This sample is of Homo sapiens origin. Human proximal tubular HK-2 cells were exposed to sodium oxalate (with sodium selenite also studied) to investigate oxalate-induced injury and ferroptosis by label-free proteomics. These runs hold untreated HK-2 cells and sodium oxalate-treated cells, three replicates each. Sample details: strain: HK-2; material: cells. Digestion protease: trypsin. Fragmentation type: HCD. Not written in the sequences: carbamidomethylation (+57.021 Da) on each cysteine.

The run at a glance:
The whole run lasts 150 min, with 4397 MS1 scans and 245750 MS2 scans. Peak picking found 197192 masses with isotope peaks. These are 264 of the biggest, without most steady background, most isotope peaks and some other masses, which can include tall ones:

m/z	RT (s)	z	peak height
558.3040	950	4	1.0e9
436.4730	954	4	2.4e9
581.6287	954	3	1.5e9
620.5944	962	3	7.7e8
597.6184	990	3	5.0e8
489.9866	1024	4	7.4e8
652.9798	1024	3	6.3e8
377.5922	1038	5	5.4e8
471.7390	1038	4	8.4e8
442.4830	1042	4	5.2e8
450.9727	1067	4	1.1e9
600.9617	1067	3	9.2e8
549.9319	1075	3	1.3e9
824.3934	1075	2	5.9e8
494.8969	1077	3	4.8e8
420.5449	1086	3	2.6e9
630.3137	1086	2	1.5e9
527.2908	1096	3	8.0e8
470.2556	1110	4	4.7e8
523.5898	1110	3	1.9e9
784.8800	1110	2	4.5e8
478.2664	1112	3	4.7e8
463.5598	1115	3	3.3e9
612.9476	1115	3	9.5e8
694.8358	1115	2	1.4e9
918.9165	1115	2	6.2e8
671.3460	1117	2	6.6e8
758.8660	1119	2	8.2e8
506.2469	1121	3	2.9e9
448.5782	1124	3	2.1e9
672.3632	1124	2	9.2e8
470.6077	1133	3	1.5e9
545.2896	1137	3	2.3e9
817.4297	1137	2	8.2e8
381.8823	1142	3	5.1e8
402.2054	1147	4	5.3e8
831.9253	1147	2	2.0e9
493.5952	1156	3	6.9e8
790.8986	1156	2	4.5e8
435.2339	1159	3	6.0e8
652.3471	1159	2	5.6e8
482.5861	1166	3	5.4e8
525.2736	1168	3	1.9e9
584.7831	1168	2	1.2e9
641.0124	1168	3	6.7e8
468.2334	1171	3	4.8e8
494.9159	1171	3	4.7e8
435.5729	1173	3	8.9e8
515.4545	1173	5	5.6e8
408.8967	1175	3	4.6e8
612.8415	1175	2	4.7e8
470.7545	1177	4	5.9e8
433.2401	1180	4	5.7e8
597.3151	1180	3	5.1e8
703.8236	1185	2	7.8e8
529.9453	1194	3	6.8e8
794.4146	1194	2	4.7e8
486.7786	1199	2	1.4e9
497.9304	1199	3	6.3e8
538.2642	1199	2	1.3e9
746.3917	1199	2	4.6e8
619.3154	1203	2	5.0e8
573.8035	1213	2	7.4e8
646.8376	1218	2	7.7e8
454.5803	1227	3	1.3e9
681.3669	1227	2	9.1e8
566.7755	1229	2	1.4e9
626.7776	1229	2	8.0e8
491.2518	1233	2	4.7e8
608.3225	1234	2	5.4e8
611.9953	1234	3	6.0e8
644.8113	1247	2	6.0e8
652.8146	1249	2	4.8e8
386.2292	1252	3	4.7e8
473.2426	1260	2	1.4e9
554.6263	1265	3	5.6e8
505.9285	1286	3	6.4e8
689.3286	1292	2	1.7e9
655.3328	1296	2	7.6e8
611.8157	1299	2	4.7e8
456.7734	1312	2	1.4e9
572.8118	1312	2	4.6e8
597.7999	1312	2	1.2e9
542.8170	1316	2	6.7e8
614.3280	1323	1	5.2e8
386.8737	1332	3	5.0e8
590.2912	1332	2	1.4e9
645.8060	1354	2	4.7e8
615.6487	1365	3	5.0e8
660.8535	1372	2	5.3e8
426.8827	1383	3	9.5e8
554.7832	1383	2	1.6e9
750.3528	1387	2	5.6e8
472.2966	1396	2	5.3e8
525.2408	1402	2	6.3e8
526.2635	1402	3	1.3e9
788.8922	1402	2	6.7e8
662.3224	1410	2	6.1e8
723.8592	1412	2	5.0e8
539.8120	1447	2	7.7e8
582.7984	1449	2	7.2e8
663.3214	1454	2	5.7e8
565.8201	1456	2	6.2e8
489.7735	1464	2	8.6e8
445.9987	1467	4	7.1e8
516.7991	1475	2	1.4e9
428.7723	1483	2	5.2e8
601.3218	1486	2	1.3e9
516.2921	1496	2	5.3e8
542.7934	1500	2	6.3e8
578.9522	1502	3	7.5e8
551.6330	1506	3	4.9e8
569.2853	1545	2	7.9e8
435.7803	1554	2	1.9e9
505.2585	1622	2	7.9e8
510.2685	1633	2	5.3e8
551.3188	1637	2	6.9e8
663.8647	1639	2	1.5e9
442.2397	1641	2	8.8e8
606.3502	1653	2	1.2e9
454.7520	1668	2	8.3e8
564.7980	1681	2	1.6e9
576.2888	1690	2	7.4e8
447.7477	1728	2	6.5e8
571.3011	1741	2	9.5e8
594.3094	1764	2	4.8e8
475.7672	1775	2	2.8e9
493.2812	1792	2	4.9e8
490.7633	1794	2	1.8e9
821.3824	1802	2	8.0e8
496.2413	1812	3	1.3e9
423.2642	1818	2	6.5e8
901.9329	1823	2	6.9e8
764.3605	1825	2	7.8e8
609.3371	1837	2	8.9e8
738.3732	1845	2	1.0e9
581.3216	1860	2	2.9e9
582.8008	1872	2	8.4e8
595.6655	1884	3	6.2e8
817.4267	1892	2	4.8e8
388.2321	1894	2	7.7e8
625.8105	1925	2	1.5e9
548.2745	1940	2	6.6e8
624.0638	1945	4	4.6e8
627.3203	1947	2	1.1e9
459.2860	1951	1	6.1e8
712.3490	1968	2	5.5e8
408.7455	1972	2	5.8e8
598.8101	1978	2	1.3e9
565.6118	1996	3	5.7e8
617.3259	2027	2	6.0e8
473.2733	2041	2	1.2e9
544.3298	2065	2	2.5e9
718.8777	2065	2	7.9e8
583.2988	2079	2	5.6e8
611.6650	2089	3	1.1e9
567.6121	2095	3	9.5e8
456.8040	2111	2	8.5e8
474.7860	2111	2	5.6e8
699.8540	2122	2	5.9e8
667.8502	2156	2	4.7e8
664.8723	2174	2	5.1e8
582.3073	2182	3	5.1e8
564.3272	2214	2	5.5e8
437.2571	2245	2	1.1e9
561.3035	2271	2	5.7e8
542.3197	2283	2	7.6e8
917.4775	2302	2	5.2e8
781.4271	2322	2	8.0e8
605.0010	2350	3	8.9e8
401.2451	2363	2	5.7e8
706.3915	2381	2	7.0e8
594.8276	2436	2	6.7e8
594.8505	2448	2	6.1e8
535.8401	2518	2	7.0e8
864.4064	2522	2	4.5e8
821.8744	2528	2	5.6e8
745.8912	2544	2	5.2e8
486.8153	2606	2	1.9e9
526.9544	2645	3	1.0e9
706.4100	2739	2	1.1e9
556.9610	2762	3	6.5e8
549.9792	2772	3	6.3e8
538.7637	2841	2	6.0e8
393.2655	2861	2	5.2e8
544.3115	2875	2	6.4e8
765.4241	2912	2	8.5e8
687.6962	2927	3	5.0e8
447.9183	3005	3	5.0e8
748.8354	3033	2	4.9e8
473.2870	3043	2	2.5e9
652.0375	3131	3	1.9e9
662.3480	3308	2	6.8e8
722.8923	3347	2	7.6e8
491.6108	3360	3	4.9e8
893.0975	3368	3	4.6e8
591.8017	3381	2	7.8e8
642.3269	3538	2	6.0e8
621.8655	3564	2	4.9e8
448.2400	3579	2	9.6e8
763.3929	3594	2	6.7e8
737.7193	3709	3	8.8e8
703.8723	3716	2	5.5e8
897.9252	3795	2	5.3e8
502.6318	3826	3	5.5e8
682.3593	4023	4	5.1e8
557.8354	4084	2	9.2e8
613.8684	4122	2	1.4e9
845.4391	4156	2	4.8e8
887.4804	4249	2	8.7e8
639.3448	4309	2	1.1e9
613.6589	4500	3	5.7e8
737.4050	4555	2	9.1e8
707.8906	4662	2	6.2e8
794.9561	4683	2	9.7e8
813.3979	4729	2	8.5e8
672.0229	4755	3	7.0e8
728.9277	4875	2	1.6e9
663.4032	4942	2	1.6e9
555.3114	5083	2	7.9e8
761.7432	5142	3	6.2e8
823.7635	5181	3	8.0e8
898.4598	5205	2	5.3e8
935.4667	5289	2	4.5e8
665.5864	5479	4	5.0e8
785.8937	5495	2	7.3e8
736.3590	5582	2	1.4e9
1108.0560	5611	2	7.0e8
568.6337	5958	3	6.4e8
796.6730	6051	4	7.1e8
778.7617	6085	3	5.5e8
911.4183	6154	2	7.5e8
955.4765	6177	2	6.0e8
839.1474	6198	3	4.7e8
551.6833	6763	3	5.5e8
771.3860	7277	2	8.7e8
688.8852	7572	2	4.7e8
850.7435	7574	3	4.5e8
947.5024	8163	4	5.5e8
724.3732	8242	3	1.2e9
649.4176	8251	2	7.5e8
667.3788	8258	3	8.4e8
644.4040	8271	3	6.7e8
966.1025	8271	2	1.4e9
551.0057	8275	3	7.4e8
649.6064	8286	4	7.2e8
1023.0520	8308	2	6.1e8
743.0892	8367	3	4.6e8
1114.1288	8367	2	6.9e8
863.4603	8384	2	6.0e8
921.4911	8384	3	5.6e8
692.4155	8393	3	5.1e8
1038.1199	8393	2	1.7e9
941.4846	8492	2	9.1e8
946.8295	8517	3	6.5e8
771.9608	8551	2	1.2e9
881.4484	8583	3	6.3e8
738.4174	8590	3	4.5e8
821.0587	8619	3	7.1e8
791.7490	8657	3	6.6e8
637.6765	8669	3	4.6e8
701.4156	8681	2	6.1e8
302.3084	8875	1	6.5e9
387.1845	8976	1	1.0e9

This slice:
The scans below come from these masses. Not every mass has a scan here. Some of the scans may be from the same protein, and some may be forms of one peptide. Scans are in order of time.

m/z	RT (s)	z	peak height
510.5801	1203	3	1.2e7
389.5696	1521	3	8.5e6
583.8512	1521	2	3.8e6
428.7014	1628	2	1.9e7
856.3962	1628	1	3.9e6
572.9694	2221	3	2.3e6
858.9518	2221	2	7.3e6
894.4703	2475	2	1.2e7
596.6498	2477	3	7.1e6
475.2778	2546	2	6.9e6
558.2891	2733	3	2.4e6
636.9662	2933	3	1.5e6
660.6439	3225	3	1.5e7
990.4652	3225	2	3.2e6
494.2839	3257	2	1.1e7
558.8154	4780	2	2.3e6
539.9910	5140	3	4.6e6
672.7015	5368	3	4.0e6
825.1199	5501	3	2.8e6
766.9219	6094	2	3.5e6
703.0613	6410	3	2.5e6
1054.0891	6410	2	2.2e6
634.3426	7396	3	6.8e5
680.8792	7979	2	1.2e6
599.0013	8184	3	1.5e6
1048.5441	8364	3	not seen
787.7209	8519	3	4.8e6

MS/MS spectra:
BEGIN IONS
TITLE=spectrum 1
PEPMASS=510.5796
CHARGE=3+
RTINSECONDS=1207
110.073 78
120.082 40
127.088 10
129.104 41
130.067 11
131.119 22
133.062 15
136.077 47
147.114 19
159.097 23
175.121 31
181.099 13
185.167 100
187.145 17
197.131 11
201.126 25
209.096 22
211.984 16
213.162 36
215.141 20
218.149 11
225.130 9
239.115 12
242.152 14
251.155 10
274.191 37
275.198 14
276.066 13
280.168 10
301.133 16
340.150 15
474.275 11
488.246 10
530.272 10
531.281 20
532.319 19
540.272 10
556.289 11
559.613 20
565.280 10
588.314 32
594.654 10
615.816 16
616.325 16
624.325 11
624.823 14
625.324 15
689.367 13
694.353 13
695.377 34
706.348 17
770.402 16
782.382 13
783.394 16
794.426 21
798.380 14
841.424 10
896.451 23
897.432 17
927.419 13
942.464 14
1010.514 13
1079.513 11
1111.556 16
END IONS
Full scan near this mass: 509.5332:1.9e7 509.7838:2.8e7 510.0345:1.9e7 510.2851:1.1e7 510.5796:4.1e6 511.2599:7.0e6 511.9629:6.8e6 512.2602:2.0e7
Putative IDs:
#1 DCITLEGDQVSHR (prob. 0.40)
#2 other (prob. 0.60)
Peak identities: 110.073: H immonium, 175.121: y1, 276.066: b2, 798.380: y7, 927.419: y8

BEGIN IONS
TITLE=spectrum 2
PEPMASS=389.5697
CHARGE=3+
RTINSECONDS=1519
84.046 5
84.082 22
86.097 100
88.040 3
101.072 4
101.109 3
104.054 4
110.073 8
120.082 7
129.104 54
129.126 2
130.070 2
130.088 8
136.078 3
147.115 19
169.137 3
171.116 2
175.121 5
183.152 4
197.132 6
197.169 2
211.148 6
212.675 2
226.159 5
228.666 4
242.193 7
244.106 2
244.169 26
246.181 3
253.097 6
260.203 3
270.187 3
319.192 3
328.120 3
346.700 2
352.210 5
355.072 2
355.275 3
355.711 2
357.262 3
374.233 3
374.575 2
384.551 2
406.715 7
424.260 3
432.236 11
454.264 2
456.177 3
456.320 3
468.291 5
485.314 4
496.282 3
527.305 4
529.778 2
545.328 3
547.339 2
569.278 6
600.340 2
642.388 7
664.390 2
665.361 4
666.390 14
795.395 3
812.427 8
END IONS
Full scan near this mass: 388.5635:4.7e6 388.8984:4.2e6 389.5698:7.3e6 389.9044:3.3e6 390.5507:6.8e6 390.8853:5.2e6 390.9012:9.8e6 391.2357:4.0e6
Putative IDs:
#1 IKLPDDQIPK (prob. 0.99)
Peak identities: 84.046: Q-NH3 immonium, 84.082: K-NH3 immonium, 86.097: L/I immonium, 88.040: D immonium, 101.072: Q immonium, 101.109: K immonium, 129.104: y1-H2O, 130.088: y1-NH3, 147.115: y1, 169.137: b3-H2O(2+), 183.152: internal-LP-CO, 211.148: internal-LP, 226.159: y2-H2O, 242.193: b2, 244.169: y2, 328.120: internal-PDD, 355.275: b3, 406.715: y7(2+), 456.177: internal-PDDQ, 468.291: y4-NH3, 485.314: y4, 527.305: y9(2+), 600.340: y5, 665.361: b6-NH3, 795.395: y7-NH3, 812.427: y7

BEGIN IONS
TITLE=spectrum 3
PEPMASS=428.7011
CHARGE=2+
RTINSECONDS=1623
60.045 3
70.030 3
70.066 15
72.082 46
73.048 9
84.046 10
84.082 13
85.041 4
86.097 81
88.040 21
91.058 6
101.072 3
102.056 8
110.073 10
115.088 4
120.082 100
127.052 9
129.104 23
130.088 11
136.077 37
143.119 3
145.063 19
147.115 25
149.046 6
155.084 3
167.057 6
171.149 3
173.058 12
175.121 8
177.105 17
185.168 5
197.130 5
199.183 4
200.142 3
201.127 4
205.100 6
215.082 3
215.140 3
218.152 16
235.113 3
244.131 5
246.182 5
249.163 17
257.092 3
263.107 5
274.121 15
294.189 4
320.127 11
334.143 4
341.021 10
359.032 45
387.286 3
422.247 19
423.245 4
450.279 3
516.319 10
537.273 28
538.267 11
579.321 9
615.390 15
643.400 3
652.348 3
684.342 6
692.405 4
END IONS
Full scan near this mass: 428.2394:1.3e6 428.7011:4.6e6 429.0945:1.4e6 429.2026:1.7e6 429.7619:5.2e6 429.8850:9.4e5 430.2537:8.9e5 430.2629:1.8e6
Putative IDs:
#1 DGFDGFAK (prob. 0.98)
Peak identities: 84.082: K-NH3 immonium, 88.040: a1, 120.082: F immonium, 129.104: y1-H2O, 130.088: y1-NH3, 145.063: a2, 147.115: y1, 173.058: b2, 200.142: y2-H2O, 201.127: y2-NH3, 218.152: y2, 320.127: b3, 422.247: y4, 537.273: y5, 684.342: y6

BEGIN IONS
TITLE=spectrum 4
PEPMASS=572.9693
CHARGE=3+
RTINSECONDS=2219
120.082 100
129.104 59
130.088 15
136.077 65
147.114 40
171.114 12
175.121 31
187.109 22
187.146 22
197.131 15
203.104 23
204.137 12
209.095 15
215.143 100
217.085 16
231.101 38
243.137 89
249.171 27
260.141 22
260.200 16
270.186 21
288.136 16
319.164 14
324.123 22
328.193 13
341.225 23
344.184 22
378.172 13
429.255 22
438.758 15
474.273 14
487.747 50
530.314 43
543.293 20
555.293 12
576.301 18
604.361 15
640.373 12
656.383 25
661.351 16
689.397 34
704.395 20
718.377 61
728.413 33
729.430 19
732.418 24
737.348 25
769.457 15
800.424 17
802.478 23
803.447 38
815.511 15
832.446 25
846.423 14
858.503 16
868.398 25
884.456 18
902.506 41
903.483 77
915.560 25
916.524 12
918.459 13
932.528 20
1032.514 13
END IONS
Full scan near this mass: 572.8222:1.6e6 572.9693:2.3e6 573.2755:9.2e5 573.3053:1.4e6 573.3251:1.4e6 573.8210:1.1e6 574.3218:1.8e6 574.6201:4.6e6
Putative IDs:
#1 IGVLTSGGDAQGMNAAVR (prob. 0.90)
Peak identities: 171.114: b2, 175.121: y1, 270.186: b3, 530.314: y5, 661.351: y6, 718.377: y7, 800.424: b9, 846.423: y8, 1032.514: y10

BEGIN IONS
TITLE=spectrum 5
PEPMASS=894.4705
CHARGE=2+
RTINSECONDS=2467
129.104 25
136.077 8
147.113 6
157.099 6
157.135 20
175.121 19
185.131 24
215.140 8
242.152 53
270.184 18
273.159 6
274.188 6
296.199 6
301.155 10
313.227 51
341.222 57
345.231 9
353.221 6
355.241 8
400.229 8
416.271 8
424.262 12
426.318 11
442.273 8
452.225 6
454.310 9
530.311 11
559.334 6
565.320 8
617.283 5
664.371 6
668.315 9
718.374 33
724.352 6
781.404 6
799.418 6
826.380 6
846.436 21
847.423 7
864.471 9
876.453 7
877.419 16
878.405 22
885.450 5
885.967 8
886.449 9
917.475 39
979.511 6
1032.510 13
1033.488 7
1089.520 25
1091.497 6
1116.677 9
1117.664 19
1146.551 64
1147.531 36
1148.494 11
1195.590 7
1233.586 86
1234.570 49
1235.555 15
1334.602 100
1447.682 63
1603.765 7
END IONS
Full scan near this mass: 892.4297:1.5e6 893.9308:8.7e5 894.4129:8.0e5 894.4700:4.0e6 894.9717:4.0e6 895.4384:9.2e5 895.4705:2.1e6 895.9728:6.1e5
Relative to scan 4, this peptide measures about 71.04 Da heavier. The peaks in common include scan 4's y1, y5, y7, y8 and y10. Moved by the same mass: that scan's b2 to 242.152 (b3 here), b3 to 341.222 (b4 here).
Putative IDs:
#1 AIGVLTSGGDAQGMNAAVR (prob. 0.99)
Peak identities: 129.104: internal-GV-CO, 157.099: internal-GV, 157.135: a2, 175.121: y1, 185.131: b2, 215.140: internal-LT, 242.152: b3, 270.184: internal-IGV, 274.188: y2, 313.227: a4, 341.222: b4, 345.231: y3, 416.271: y4, 454.310: b5, 530.311: y5, 617.283: y13(2+), 718.374: y7, 724.352: y15(2+), 846.436: y8, 885.450: parent-H2O(2+), 885.967: parent-NH3(2+), 917.475: y9, 1032.510: y10, 1089.520: y11, 1146.551: y12, 1233.586: y13, 1334.602: y14, 1447.682: y15, 1603.765: y17

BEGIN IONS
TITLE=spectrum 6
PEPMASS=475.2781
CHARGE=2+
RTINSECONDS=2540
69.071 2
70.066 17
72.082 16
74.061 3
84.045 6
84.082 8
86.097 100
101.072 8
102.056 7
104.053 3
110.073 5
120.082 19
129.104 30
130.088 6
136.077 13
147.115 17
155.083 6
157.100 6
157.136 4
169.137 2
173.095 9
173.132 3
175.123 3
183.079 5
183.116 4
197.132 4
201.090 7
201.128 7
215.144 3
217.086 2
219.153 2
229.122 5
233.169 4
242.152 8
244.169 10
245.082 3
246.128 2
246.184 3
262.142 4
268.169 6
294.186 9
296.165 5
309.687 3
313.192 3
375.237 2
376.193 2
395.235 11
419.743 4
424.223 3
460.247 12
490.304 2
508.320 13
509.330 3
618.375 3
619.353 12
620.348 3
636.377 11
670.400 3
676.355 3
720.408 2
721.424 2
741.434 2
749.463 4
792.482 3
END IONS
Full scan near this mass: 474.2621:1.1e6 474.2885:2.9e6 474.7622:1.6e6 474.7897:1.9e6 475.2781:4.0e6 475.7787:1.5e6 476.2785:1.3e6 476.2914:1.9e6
Putative IDs:
#1 EAIQLTFK (prob. 0.99)
Peak identities: 74.061: T immonium, 84.045: E-H2O immonium, 84.082: K-NH3 immonium, 86.097: L/I immonium, 101.072: Q immonium, 102.056: a1, 120.082: F immonium, 129.104: y1-H2O, 130.088: y1-NH3, 147.115: y1, 173.095: a2, 183.079: b2-H2O, 197.132: internal-LT-H2O, 201.090: b2, 215.144: internal-LT, 242.152: internal-IQ, 294.186: y2, 296.165: b3-H2O, 309.687: y5-H2O(2+), 313.192: internal-AIQ, 375.237: y6(2+), 395.235: y3, 424.223: b4-H2O, 508.320: y4, 618.375: y5-H2O, 619.353: y5-NH3, 636.377: y5, 749.463: y6

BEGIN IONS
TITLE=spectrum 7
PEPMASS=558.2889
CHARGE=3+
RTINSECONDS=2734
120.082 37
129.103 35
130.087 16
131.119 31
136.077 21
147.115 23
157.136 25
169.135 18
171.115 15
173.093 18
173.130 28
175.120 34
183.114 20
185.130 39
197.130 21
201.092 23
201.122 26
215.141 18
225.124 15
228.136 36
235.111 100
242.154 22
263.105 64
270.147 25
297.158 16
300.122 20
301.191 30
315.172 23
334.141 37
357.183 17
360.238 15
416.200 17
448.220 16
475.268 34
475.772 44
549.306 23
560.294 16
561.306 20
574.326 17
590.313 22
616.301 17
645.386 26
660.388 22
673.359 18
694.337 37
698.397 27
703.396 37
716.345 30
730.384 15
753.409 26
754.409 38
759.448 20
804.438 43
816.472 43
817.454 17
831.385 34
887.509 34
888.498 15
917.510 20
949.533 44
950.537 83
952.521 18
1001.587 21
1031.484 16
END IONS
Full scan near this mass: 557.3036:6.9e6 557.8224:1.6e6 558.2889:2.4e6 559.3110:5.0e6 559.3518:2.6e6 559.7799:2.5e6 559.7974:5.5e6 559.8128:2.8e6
Putative IDs:
#1 LQSLEASLHAMESTR (prob. 0.40)
#2 other (prob. 0.60)
Peak identities: 175.120: y1, 225.124: b2-NH3, 242.154: b2, 301.191: a3, 416.200: y7(2+), 616.301: y11(2+), 694.337: y6, 716.345: y13(2+), 831.385: y7, 1031.484: y9

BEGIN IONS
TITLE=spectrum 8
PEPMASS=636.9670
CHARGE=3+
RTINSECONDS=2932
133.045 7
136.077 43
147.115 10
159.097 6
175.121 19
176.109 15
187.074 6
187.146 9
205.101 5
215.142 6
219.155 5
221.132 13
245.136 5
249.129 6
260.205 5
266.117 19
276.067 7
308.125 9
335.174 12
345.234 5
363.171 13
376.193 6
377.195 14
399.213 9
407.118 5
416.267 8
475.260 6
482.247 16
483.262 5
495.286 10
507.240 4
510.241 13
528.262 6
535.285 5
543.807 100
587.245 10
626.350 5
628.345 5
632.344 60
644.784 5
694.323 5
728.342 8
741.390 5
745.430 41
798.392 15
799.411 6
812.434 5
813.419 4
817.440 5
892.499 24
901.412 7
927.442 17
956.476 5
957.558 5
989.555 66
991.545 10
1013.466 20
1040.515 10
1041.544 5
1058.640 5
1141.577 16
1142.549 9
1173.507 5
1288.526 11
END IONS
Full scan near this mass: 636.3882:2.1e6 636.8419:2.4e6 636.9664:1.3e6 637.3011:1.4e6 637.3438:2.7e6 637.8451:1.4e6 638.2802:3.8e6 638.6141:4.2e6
Putative IDs:
#1 FTMDCITLEGDQVSHR (prob. 0.90)
Peak identities: 133.045: C(cam) immonium, 175.121: y1, 221.132: a2, 249.129: b2, 399.213: y3, 626.350: y5, 798.392: y7, 927.442: y8, 1040.515: y9, 1141.577: y10

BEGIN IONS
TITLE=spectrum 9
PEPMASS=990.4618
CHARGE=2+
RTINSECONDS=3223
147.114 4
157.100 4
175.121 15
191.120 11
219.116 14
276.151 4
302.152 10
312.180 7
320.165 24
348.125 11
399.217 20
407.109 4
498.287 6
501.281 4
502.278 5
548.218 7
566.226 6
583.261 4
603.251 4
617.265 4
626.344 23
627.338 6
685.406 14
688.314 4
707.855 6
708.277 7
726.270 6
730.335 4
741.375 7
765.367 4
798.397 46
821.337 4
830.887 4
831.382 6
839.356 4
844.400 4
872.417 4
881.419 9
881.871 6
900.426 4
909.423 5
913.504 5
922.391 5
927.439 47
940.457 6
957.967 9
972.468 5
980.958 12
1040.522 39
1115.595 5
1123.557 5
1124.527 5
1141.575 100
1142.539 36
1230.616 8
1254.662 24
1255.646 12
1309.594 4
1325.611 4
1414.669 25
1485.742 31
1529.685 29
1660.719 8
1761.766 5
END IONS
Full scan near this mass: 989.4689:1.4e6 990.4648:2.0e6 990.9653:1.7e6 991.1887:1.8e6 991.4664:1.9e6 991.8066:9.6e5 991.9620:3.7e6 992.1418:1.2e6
Against scan 8, this peptide measures about 71.03 Da heavier. The peaks in common include scan 8's y1, y3, y5, y7, y8, y9 and y10. Shifted by that mass: that scan's b2 to 320.165 (b3 here).
Putative IDs:
#1 AFTMDCITLEGDQVSHR (prob. 0.99)
Peak identities: 175.121: y1, 191.120: a2, 219.116: b2, 302.152: b3-H2O, 312.180: y2, 320.165: b3, 348.125: internal-TMD, 399.217: y3, 407.109: internal-MDC, 498.287: y4, 548.218: b5-H2O, 566.226: b5, 626.344: y5, 707.855: y12(2+), 726.270: b6, 741.375: y6, 765.367: y13(2+), 798.397: y7, 821.337: b7-H2O, 830.887: y14(2+), 831.382: y14(2+) M+1, 839.356: b7, 872.417: y15-H2O(2+), 881.419: y15(2+), 909.423: y8-H2O, 922.391: b8-H2O, 927.439: y8, 1040.522: y9, 1123.557: y10-H2O, 1141.575: y10, 1254.662: y11

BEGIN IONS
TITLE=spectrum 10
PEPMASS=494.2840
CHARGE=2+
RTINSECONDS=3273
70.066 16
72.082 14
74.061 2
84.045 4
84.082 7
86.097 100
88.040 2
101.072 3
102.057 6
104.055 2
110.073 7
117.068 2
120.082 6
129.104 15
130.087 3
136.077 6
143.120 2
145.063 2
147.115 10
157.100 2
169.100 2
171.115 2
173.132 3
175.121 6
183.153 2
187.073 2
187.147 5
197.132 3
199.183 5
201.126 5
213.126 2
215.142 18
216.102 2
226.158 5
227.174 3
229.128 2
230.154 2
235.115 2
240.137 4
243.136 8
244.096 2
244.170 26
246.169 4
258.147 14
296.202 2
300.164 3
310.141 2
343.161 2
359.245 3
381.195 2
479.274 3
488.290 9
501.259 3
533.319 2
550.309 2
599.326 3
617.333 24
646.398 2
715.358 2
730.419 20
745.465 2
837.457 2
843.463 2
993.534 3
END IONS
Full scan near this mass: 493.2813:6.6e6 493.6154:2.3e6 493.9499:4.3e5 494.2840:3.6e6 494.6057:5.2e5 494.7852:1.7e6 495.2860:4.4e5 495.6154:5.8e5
Putative IDs:
#1 SGLLEELAR (prob. 0.70)
#2 KELEEIAR (prob. 0.30)
The fragments do not clearly separate these candidates.
Peak identities, assuming the first: 84.045: E-H2O immonium, 86.097: L/I immonium, 102.057: E immonium, 117.068: a2, 143.120: internal-GL-CO, 145.063: b2, 171.115: internal-GL, 175.121: y1, 215.142: internal-LE-CO, 230.154: a3, 240.137: b3-H2O, 243.136: internal-LE, 258.147: b3, 300.164: y5-H2O(2+), 359.245: y3, 488.290: y4, 599.326: y5-H2O, 617.333: y5, 730.419: y6

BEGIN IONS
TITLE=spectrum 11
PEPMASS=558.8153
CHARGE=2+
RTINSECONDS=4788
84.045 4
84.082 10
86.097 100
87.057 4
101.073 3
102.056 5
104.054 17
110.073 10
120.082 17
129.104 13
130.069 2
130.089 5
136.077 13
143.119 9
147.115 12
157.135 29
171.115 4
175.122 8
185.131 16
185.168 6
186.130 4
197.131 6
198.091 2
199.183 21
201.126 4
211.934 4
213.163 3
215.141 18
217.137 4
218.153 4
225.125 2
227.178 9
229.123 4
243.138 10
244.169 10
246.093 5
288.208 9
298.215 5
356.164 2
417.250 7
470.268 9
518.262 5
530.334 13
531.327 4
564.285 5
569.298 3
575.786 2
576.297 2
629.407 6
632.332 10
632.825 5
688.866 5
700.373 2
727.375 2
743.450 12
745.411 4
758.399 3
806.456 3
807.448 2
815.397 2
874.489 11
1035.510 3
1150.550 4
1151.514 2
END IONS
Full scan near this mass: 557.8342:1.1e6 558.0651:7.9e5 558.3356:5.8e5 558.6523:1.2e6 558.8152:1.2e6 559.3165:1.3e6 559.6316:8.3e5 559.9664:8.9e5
Putative IDs:
#1 ELMNVLELR (prob. 0.99)
Peak identities: 84.045: E-H2O immonium, 86.097: L/I immonium, 87.057: N immonium, 102.056: a1, 104.054: M immonium, 175.122: y1, 185.168: internal-VL-CO, 213.163: internal-VL, 215.141: a2, 225.125: b2-H2O, 243.138: b2, 246.093: internal-MN, 288.208: y2, 356.164: b3-H2O, 417.250: y3, 530.334: y4, 629.407: y5, 700.373: b6, 743.450: y6, 874.489: y7

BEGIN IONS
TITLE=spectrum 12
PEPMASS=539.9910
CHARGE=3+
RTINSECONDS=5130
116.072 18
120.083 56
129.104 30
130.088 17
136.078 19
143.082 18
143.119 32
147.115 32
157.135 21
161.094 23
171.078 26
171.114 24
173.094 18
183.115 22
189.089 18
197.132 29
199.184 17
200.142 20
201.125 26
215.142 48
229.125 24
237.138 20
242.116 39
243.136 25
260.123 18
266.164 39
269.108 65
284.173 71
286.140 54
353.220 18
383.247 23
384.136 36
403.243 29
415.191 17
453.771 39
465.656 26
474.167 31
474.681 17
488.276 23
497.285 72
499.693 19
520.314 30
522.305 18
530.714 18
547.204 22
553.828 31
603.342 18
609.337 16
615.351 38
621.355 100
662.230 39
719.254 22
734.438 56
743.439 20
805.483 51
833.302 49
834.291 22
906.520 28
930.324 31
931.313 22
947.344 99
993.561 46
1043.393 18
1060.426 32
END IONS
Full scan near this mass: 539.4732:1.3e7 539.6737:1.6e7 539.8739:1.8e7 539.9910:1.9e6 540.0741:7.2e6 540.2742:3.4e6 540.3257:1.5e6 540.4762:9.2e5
Putative IDs:
#1 LLGDLLPEAVRFFK (prob. 0.60)
#2 other (prob. 0.40)
Peak identities: 120.083: F immonium, 129.104: y1-H2O, 130.088: y1-NH3, 147.115: y1, 199.184: a2, 488.276: y8-H2O(2+), 497.285: y8(2+), 553.828: y9(2+), 993.561: y8

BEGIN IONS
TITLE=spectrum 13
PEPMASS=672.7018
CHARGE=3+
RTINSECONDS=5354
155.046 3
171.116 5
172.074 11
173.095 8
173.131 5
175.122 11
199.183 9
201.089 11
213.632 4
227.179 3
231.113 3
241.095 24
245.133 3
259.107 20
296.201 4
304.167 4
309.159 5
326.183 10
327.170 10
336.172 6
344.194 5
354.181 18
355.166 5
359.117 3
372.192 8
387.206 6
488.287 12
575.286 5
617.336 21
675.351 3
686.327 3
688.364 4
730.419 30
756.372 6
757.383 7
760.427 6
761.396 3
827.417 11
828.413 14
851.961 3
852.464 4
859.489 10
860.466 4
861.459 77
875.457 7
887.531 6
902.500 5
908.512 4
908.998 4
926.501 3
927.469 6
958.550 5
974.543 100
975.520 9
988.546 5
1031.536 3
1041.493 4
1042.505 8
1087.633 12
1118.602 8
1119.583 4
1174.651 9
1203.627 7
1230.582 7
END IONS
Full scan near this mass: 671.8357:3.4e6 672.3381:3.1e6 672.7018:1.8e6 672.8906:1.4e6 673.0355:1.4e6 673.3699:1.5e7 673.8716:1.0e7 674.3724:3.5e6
Putative IDs:
#1 AELGTDLLSQLSLEDQKR (prob. 0.90)
Peak identities: 173.095: a2, 175.122: y1, 201.089: b2, 675.351: y5, 851.961: y15(2+), 852.464: y15(2+) M+1, 875.457: y7, 908.512: y16(2+), 988.546: y8, 1203.627: y10
Probably mixed in: GNSIIMLEALER [z=2] - 172.074: b2, 259.107: b3, 304.167: y2, 372.192: b4, 488.287: y4, 617.336: y5, 730.419: y6, 861.459: y7, 974.543: y8, 1087.633: y9

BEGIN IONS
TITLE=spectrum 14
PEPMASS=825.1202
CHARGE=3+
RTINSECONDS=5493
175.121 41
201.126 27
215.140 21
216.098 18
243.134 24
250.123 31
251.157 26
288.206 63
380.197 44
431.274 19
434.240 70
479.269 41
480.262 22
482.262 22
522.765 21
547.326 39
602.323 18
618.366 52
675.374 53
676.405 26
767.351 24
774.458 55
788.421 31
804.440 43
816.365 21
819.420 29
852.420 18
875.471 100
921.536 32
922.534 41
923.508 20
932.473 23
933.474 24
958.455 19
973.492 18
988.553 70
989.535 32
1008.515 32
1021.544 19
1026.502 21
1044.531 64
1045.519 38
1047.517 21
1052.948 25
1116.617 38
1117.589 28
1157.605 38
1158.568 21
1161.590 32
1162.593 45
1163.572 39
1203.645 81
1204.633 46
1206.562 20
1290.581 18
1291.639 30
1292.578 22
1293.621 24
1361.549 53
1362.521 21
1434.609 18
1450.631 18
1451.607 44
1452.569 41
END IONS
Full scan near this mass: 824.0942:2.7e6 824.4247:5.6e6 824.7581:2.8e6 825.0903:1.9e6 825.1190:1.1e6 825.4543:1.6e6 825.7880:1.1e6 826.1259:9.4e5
Compared with scan 13, this peptide measures about 457.26 Da heavier. Recurring here: that scan's y1, y7, y8 and y10.
Putative IDs:
#1 ESLKAELGTDLLSQLSLEDQKR (prob. 0.90)
Peak identities: 175.121: y1, 431.274: y3, 522.765: b10(2+), 602.323: y10(2+), 788.421: y6, 819.420: parent-NH3(3+), 875.471: y7, 988.553: y8, 1008.515: y18(2+), 1026.502: b10-H2O, 1044.531: b10, 1116.617: y9, 1157.605: b11, 1203.645: y10

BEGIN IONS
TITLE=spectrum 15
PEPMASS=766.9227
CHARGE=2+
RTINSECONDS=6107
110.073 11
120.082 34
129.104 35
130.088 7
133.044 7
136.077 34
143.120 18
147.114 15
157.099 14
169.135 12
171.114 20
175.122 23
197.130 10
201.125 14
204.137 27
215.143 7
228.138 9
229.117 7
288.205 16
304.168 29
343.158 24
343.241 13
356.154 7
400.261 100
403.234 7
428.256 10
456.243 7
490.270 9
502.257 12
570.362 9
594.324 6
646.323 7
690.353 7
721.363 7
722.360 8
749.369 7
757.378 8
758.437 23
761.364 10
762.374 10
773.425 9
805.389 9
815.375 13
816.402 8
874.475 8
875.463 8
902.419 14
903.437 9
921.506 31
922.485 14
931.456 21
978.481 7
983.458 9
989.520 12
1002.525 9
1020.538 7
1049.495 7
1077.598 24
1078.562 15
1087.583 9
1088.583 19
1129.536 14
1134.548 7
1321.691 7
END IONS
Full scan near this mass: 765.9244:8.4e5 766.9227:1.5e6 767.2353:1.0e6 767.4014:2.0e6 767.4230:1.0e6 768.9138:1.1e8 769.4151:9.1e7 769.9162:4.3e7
Putative IDs:
#1 GLGDLGVYGMGIPVGK (prob. 0.99)
Peak identities: 129.104: y1-H2O, 130.088: y1-NH3, 136.077: Y immonium, 143.120: a2, 147.114: y1, 171.114: b2, 204.137: y2, 228.138: b3, 343.158: b4, 400.261: y4, 428.256: a5, 456.243: b5, 570.362: y6, 594.324: b7-H2O, 757.378: b8-H2O, 758.437: y8, 921.506: y9, 1020.538: y10, 1077.598: y11

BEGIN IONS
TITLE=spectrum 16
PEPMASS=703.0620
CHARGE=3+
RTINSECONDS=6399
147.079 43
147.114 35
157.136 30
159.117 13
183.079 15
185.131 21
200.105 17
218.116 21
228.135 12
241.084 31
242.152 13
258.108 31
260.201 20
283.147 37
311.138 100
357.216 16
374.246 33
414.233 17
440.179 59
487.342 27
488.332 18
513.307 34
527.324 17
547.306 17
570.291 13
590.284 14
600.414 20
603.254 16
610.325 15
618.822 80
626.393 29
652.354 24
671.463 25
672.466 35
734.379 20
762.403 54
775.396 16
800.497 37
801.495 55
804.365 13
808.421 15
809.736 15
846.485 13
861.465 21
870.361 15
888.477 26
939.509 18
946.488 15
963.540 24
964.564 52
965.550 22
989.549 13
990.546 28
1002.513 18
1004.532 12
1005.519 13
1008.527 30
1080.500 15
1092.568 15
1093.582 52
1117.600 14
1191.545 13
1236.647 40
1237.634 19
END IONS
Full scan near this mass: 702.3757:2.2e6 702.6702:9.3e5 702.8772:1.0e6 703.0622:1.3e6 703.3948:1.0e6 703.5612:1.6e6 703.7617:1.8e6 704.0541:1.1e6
Putative IDs:
#1 VTGAALIPPPGGTSLTSLGQAAQ (prob. 0.90)
Peak identities: 147.079: y1, 200.105: y2-H2O, 218.116: y2, 513.307: b6, 570.291: y6-NH3, 626.393: b7, 775.396: y8, 888.477: y9

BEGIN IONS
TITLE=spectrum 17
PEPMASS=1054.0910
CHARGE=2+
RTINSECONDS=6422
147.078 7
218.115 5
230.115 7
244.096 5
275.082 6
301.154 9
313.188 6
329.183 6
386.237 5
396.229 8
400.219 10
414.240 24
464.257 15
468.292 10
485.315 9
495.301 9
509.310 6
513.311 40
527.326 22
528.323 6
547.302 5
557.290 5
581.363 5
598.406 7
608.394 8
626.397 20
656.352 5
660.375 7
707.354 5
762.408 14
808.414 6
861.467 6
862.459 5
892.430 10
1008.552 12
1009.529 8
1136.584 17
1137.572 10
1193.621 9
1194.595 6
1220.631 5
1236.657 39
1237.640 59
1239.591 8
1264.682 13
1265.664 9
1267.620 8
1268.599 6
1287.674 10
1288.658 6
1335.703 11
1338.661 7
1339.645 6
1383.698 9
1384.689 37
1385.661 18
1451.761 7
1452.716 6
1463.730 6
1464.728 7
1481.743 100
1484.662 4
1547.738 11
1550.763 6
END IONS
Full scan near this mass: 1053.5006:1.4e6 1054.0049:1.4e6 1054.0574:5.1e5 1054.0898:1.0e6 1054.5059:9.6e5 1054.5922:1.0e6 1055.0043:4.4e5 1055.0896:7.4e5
Same neutral mass as scan 16, in a different charge state and at about the same time. Shared peaks include scan 16's b6, b7, y1 and y2.
Putative IDs:
#1 VTGAALIPPPGGTSLTSLGQAAQ (prob. 0.90)
Peak identities: 147.078: y1, 218.115: y2, 230.115: internal-TGA, 301.154: internal-TGAA, 313.188: internal-GAAL, 329.183: b4, 400.219: b5, 485.315: a6, 495.301: b6-H2O, 513.311: b6, 626.397: b7, 656.352: y7-H2O, 1287.674: y14, 1384.689: y15, 1463.730: y16-H2O, 1464.728: y16-NH3, 1481.743: y16

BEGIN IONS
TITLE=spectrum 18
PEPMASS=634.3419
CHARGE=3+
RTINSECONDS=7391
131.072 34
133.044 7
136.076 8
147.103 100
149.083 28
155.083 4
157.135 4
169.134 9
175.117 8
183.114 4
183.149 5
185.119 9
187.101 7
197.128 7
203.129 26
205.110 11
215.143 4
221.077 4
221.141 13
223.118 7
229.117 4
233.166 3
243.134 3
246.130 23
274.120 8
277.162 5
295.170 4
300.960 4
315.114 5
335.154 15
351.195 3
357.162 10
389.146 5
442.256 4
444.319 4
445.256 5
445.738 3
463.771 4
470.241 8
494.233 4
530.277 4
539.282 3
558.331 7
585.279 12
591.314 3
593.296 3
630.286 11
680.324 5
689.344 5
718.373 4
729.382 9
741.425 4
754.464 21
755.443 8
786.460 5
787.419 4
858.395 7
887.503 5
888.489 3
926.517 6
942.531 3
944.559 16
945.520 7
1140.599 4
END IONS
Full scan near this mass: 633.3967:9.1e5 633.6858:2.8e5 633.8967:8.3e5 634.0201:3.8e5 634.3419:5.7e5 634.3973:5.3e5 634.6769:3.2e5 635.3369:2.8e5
Putative IDs:
#1 CLPVCIDVGTDNIALLK (prob. 0.99)
Peak identities: 133.044: a1, 246.130: a2, 274.120: b2, 444.319: y4, 463.771: y9-H2O(2+), 470.241: b4, 630.286: b5, 786.460: y7, 858.395: b7, 887.503: y8, 926.517: y9-H2O, 944.559: y9

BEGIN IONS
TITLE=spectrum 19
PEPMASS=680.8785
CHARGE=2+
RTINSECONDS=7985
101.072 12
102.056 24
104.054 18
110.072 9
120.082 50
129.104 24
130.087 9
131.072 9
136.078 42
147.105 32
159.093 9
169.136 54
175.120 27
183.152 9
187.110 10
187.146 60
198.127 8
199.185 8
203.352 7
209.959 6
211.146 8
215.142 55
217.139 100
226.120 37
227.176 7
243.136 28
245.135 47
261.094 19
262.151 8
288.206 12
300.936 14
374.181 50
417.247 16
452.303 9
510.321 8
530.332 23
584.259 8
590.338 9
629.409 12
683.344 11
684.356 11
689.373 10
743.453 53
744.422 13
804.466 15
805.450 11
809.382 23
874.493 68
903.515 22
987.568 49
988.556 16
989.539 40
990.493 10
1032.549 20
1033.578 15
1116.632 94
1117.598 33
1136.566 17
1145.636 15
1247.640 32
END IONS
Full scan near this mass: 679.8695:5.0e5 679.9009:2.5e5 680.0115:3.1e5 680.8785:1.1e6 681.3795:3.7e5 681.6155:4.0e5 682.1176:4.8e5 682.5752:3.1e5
Relative to scan 11, the neutral mass is about 244.13 Da heavier. Recurring here: that scan's y1, y2, y3, y4, y5, y6 and y7.
Putative IDs:
#1 IMELMNVLELR (prob. 0.99)
Peak identities: 102.056: E immonium, 104.054: M immonium, 175.120: y1, 217.139: a2, 245.135: b2, 288.206: y2, 374.181: b3, 417.247: y3, 530.332: y4, 629.409: y5, 743.453: y6, 874.493: y7, 987.568: y8, 1116.632: y9, 1247.640: y10

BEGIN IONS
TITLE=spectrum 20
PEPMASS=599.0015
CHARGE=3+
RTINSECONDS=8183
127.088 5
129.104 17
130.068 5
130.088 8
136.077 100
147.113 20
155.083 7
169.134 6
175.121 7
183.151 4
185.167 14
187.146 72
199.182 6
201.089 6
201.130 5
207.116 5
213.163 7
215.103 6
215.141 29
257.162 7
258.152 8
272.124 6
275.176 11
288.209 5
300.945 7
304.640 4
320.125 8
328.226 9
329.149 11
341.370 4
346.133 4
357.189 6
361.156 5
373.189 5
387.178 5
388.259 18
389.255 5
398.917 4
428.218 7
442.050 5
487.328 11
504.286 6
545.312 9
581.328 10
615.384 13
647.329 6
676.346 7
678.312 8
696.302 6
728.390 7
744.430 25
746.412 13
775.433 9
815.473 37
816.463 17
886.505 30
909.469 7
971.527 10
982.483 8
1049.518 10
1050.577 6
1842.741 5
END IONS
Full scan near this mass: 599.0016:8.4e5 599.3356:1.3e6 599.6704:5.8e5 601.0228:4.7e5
Putative IDs:
#1 TLLVDGFYAAEQVLQK (prob. 0.99)
Peak identities: 129.104: y1-H2O, 130.088: y1-NH3, 136.077: Y immonium, 147.113: y1, 185.167: internal-LV-CO, 187.146: a2, 201.089: internal-AE, 213.163: internal-LV, 215.103: internal-VD, 215.141: b2, 257.162: y2-H2O, 272.124: internal-VDG, 275.176: y2, 320.125: internal-DGF, 328.226: b3, 329.149: internal-AEQ, 388.259: y3, 428.218: internal-AEQV, 487.328: y4, 581.328: b6-H2O, 615.384: y5, 676.346: y12-NH3(2+), 728.390: b7-H2O, 744.430: y6, 746.412: b7, 815.473: y7, 886.505: y8, 909.469: b8

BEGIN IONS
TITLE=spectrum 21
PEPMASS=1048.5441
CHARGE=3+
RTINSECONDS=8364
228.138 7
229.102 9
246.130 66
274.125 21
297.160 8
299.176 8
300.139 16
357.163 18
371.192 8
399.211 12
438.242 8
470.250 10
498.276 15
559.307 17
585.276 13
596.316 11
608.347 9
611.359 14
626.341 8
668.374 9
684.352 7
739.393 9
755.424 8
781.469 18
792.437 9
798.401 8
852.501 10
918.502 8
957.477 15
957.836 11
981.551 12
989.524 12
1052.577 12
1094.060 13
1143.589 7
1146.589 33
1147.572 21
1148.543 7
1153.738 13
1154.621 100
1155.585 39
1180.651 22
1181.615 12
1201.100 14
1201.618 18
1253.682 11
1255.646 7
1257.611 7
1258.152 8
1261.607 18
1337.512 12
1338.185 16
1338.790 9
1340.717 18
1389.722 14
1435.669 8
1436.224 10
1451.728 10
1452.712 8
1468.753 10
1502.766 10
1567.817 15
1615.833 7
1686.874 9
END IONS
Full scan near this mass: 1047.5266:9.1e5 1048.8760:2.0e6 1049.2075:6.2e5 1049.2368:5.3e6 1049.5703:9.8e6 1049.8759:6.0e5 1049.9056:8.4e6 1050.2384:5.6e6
Putative IDs:
#1 CLPVCIDVGTDNIALLKDPFYMGLYQK (prob. 0.90)
Peak identities: 246.130: a2, 274.125: b2, 357.163: internal-PVC, 438.242: y3, 470.250: b4, 585.276: internal-PVCID, 608.347: y5, 739.393: y6, 1094.060: y19(2+), 1143.589: y20(2+), 1201.100: y21(2+), 1261.607: y10, 1502.766: y12, 1615.833: y13, 1686.874: y14

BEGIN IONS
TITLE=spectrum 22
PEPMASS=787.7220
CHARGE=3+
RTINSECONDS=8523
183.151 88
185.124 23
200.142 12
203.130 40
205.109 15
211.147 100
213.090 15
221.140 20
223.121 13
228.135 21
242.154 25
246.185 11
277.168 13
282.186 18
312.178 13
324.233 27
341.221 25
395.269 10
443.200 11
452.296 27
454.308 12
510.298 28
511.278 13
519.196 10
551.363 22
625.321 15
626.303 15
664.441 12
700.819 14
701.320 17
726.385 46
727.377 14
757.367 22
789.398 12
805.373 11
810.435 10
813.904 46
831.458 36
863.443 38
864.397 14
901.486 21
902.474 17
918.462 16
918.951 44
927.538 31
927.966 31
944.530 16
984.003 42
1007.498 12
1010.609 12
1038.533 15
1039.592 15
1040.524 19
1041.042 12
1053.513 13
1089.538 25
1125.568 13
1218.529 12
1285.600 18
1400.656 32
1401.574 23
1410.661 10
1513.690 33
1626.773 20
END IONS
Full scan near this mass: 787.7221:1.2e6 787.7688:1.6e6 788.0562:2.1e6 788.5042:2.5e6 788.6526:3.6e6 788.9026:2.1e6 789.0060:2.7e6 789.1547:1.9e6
Putative IDs:
#1 DPAPFYLFDEIDQALDAQHR (prob. 0.85)
#2 other (prob. 0.15)
Peak identities: 213.090: b2, 312.178: y2, 511.278: y4, 626.303: y5, 810.435: y7, 1053.513: y9, 1410.661: y12

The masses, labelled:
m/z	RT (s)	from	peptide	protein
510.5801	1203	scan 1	DCITLEGDQVSHR (only a guess)	SMC3, if the peptide is right
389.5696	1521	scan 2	IKLPDDQIPK	PFKP
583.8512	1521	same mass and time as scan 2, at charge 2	IKLPDDQIPK	PFKP
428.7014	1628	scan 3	DGFDGFAK	PFKP
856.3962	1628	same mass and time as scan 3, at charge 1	DGFDGFAK	PFKP
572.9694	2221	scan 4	IGVLTSGGDAQGMNAAVR	PFKP (or a close relative)
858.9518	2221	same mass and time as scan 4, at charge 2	IGVLTSGGDAQGMNAAVR	PFKP (or a close relative)
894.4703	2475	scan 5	AIGVLTSGGDAQGMNAAVR	PFKP (or a close relative)
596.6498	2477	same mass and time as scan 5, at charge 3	AIGVLTSGGDAQGMNAAVR	PFKP (or a close relative)
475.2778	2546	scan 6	EAIQLTFK	SMC3
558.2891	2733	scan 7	LQSLEASLHAMESTR (only a guess)	SMC3, if the peptide is right
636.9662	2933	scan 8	FTMDCITLEGDQVSHR	SMC3
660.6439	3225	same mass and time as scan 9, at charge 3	AFTMDCITLEGDQVSHR	SMC3
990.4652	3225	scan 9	AFTMDCITLEGDQVSHR	SMC3
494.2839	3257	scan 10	SGLLEELAR (uncertain)	PFKP, if the peptide is right
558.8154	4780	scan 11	ELMNVLELR	SMC3
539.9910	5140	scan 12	LLGDLLPEAVRFFK (uncertain)	IRF2BPL, if the peptide is right
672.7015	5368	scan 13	AELGTDLLSQLSLEDQKR	SMC3
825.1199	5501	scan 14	ESLKAELGTDLLSQLSLEDQKR	SMC3
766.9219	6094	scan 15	GLGDLGVYGMGIPVGK	ME2
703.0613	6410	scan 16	VTGAALIPPPGGTSLTSLGQAAQ	NDUFAF3
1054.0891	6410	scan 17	VTGAALIPPPGGTSLTSLGQAAQ	NDUFAF3
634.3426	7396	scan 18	CLPVCIDVGTDNIALLK	ME2
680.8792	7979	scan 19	IMELMNVLELR	SMC3
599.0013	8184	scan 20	TLLVDGFYAAEQVLQK	TMLHE
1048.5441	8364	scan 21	CLPVCIDVGTDNIALLKDPFYMGLYQK	ME2
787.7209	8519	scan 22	DPAPFYLFDEIDQALDAQHR	SMC3

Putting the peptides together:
- Scans 2, 3, 4 and 5: 4 peptides of ATP-dependent 6-phosphofructokinase, platelet type (PFKP, Q01813). These scans cover residues 26-44, 399-408 and 448-455 of its 784 residues. 2 of the peptides could also come from a close relative. Scan 10 may belong here too.
- Scans 6, 8, 9, 11, 13, 14, 19 and 22: 8 peptides of Structural maintenance of chromosomes protein 3 (SMC3, Q9UQE7). These scans cover residues 645-661, 775-796, 1014-1024, 1027-1034 and 1135-1154 of its 1217 residues. Scans 1 and 7 may belong here too.
- Scans 15, 18 and 21: 3 peptides of NAD-dependent malic enzyme, mitochondrial (ME2, P23368). These scans cover residues 168-183 and 198-224 of its 584 residues.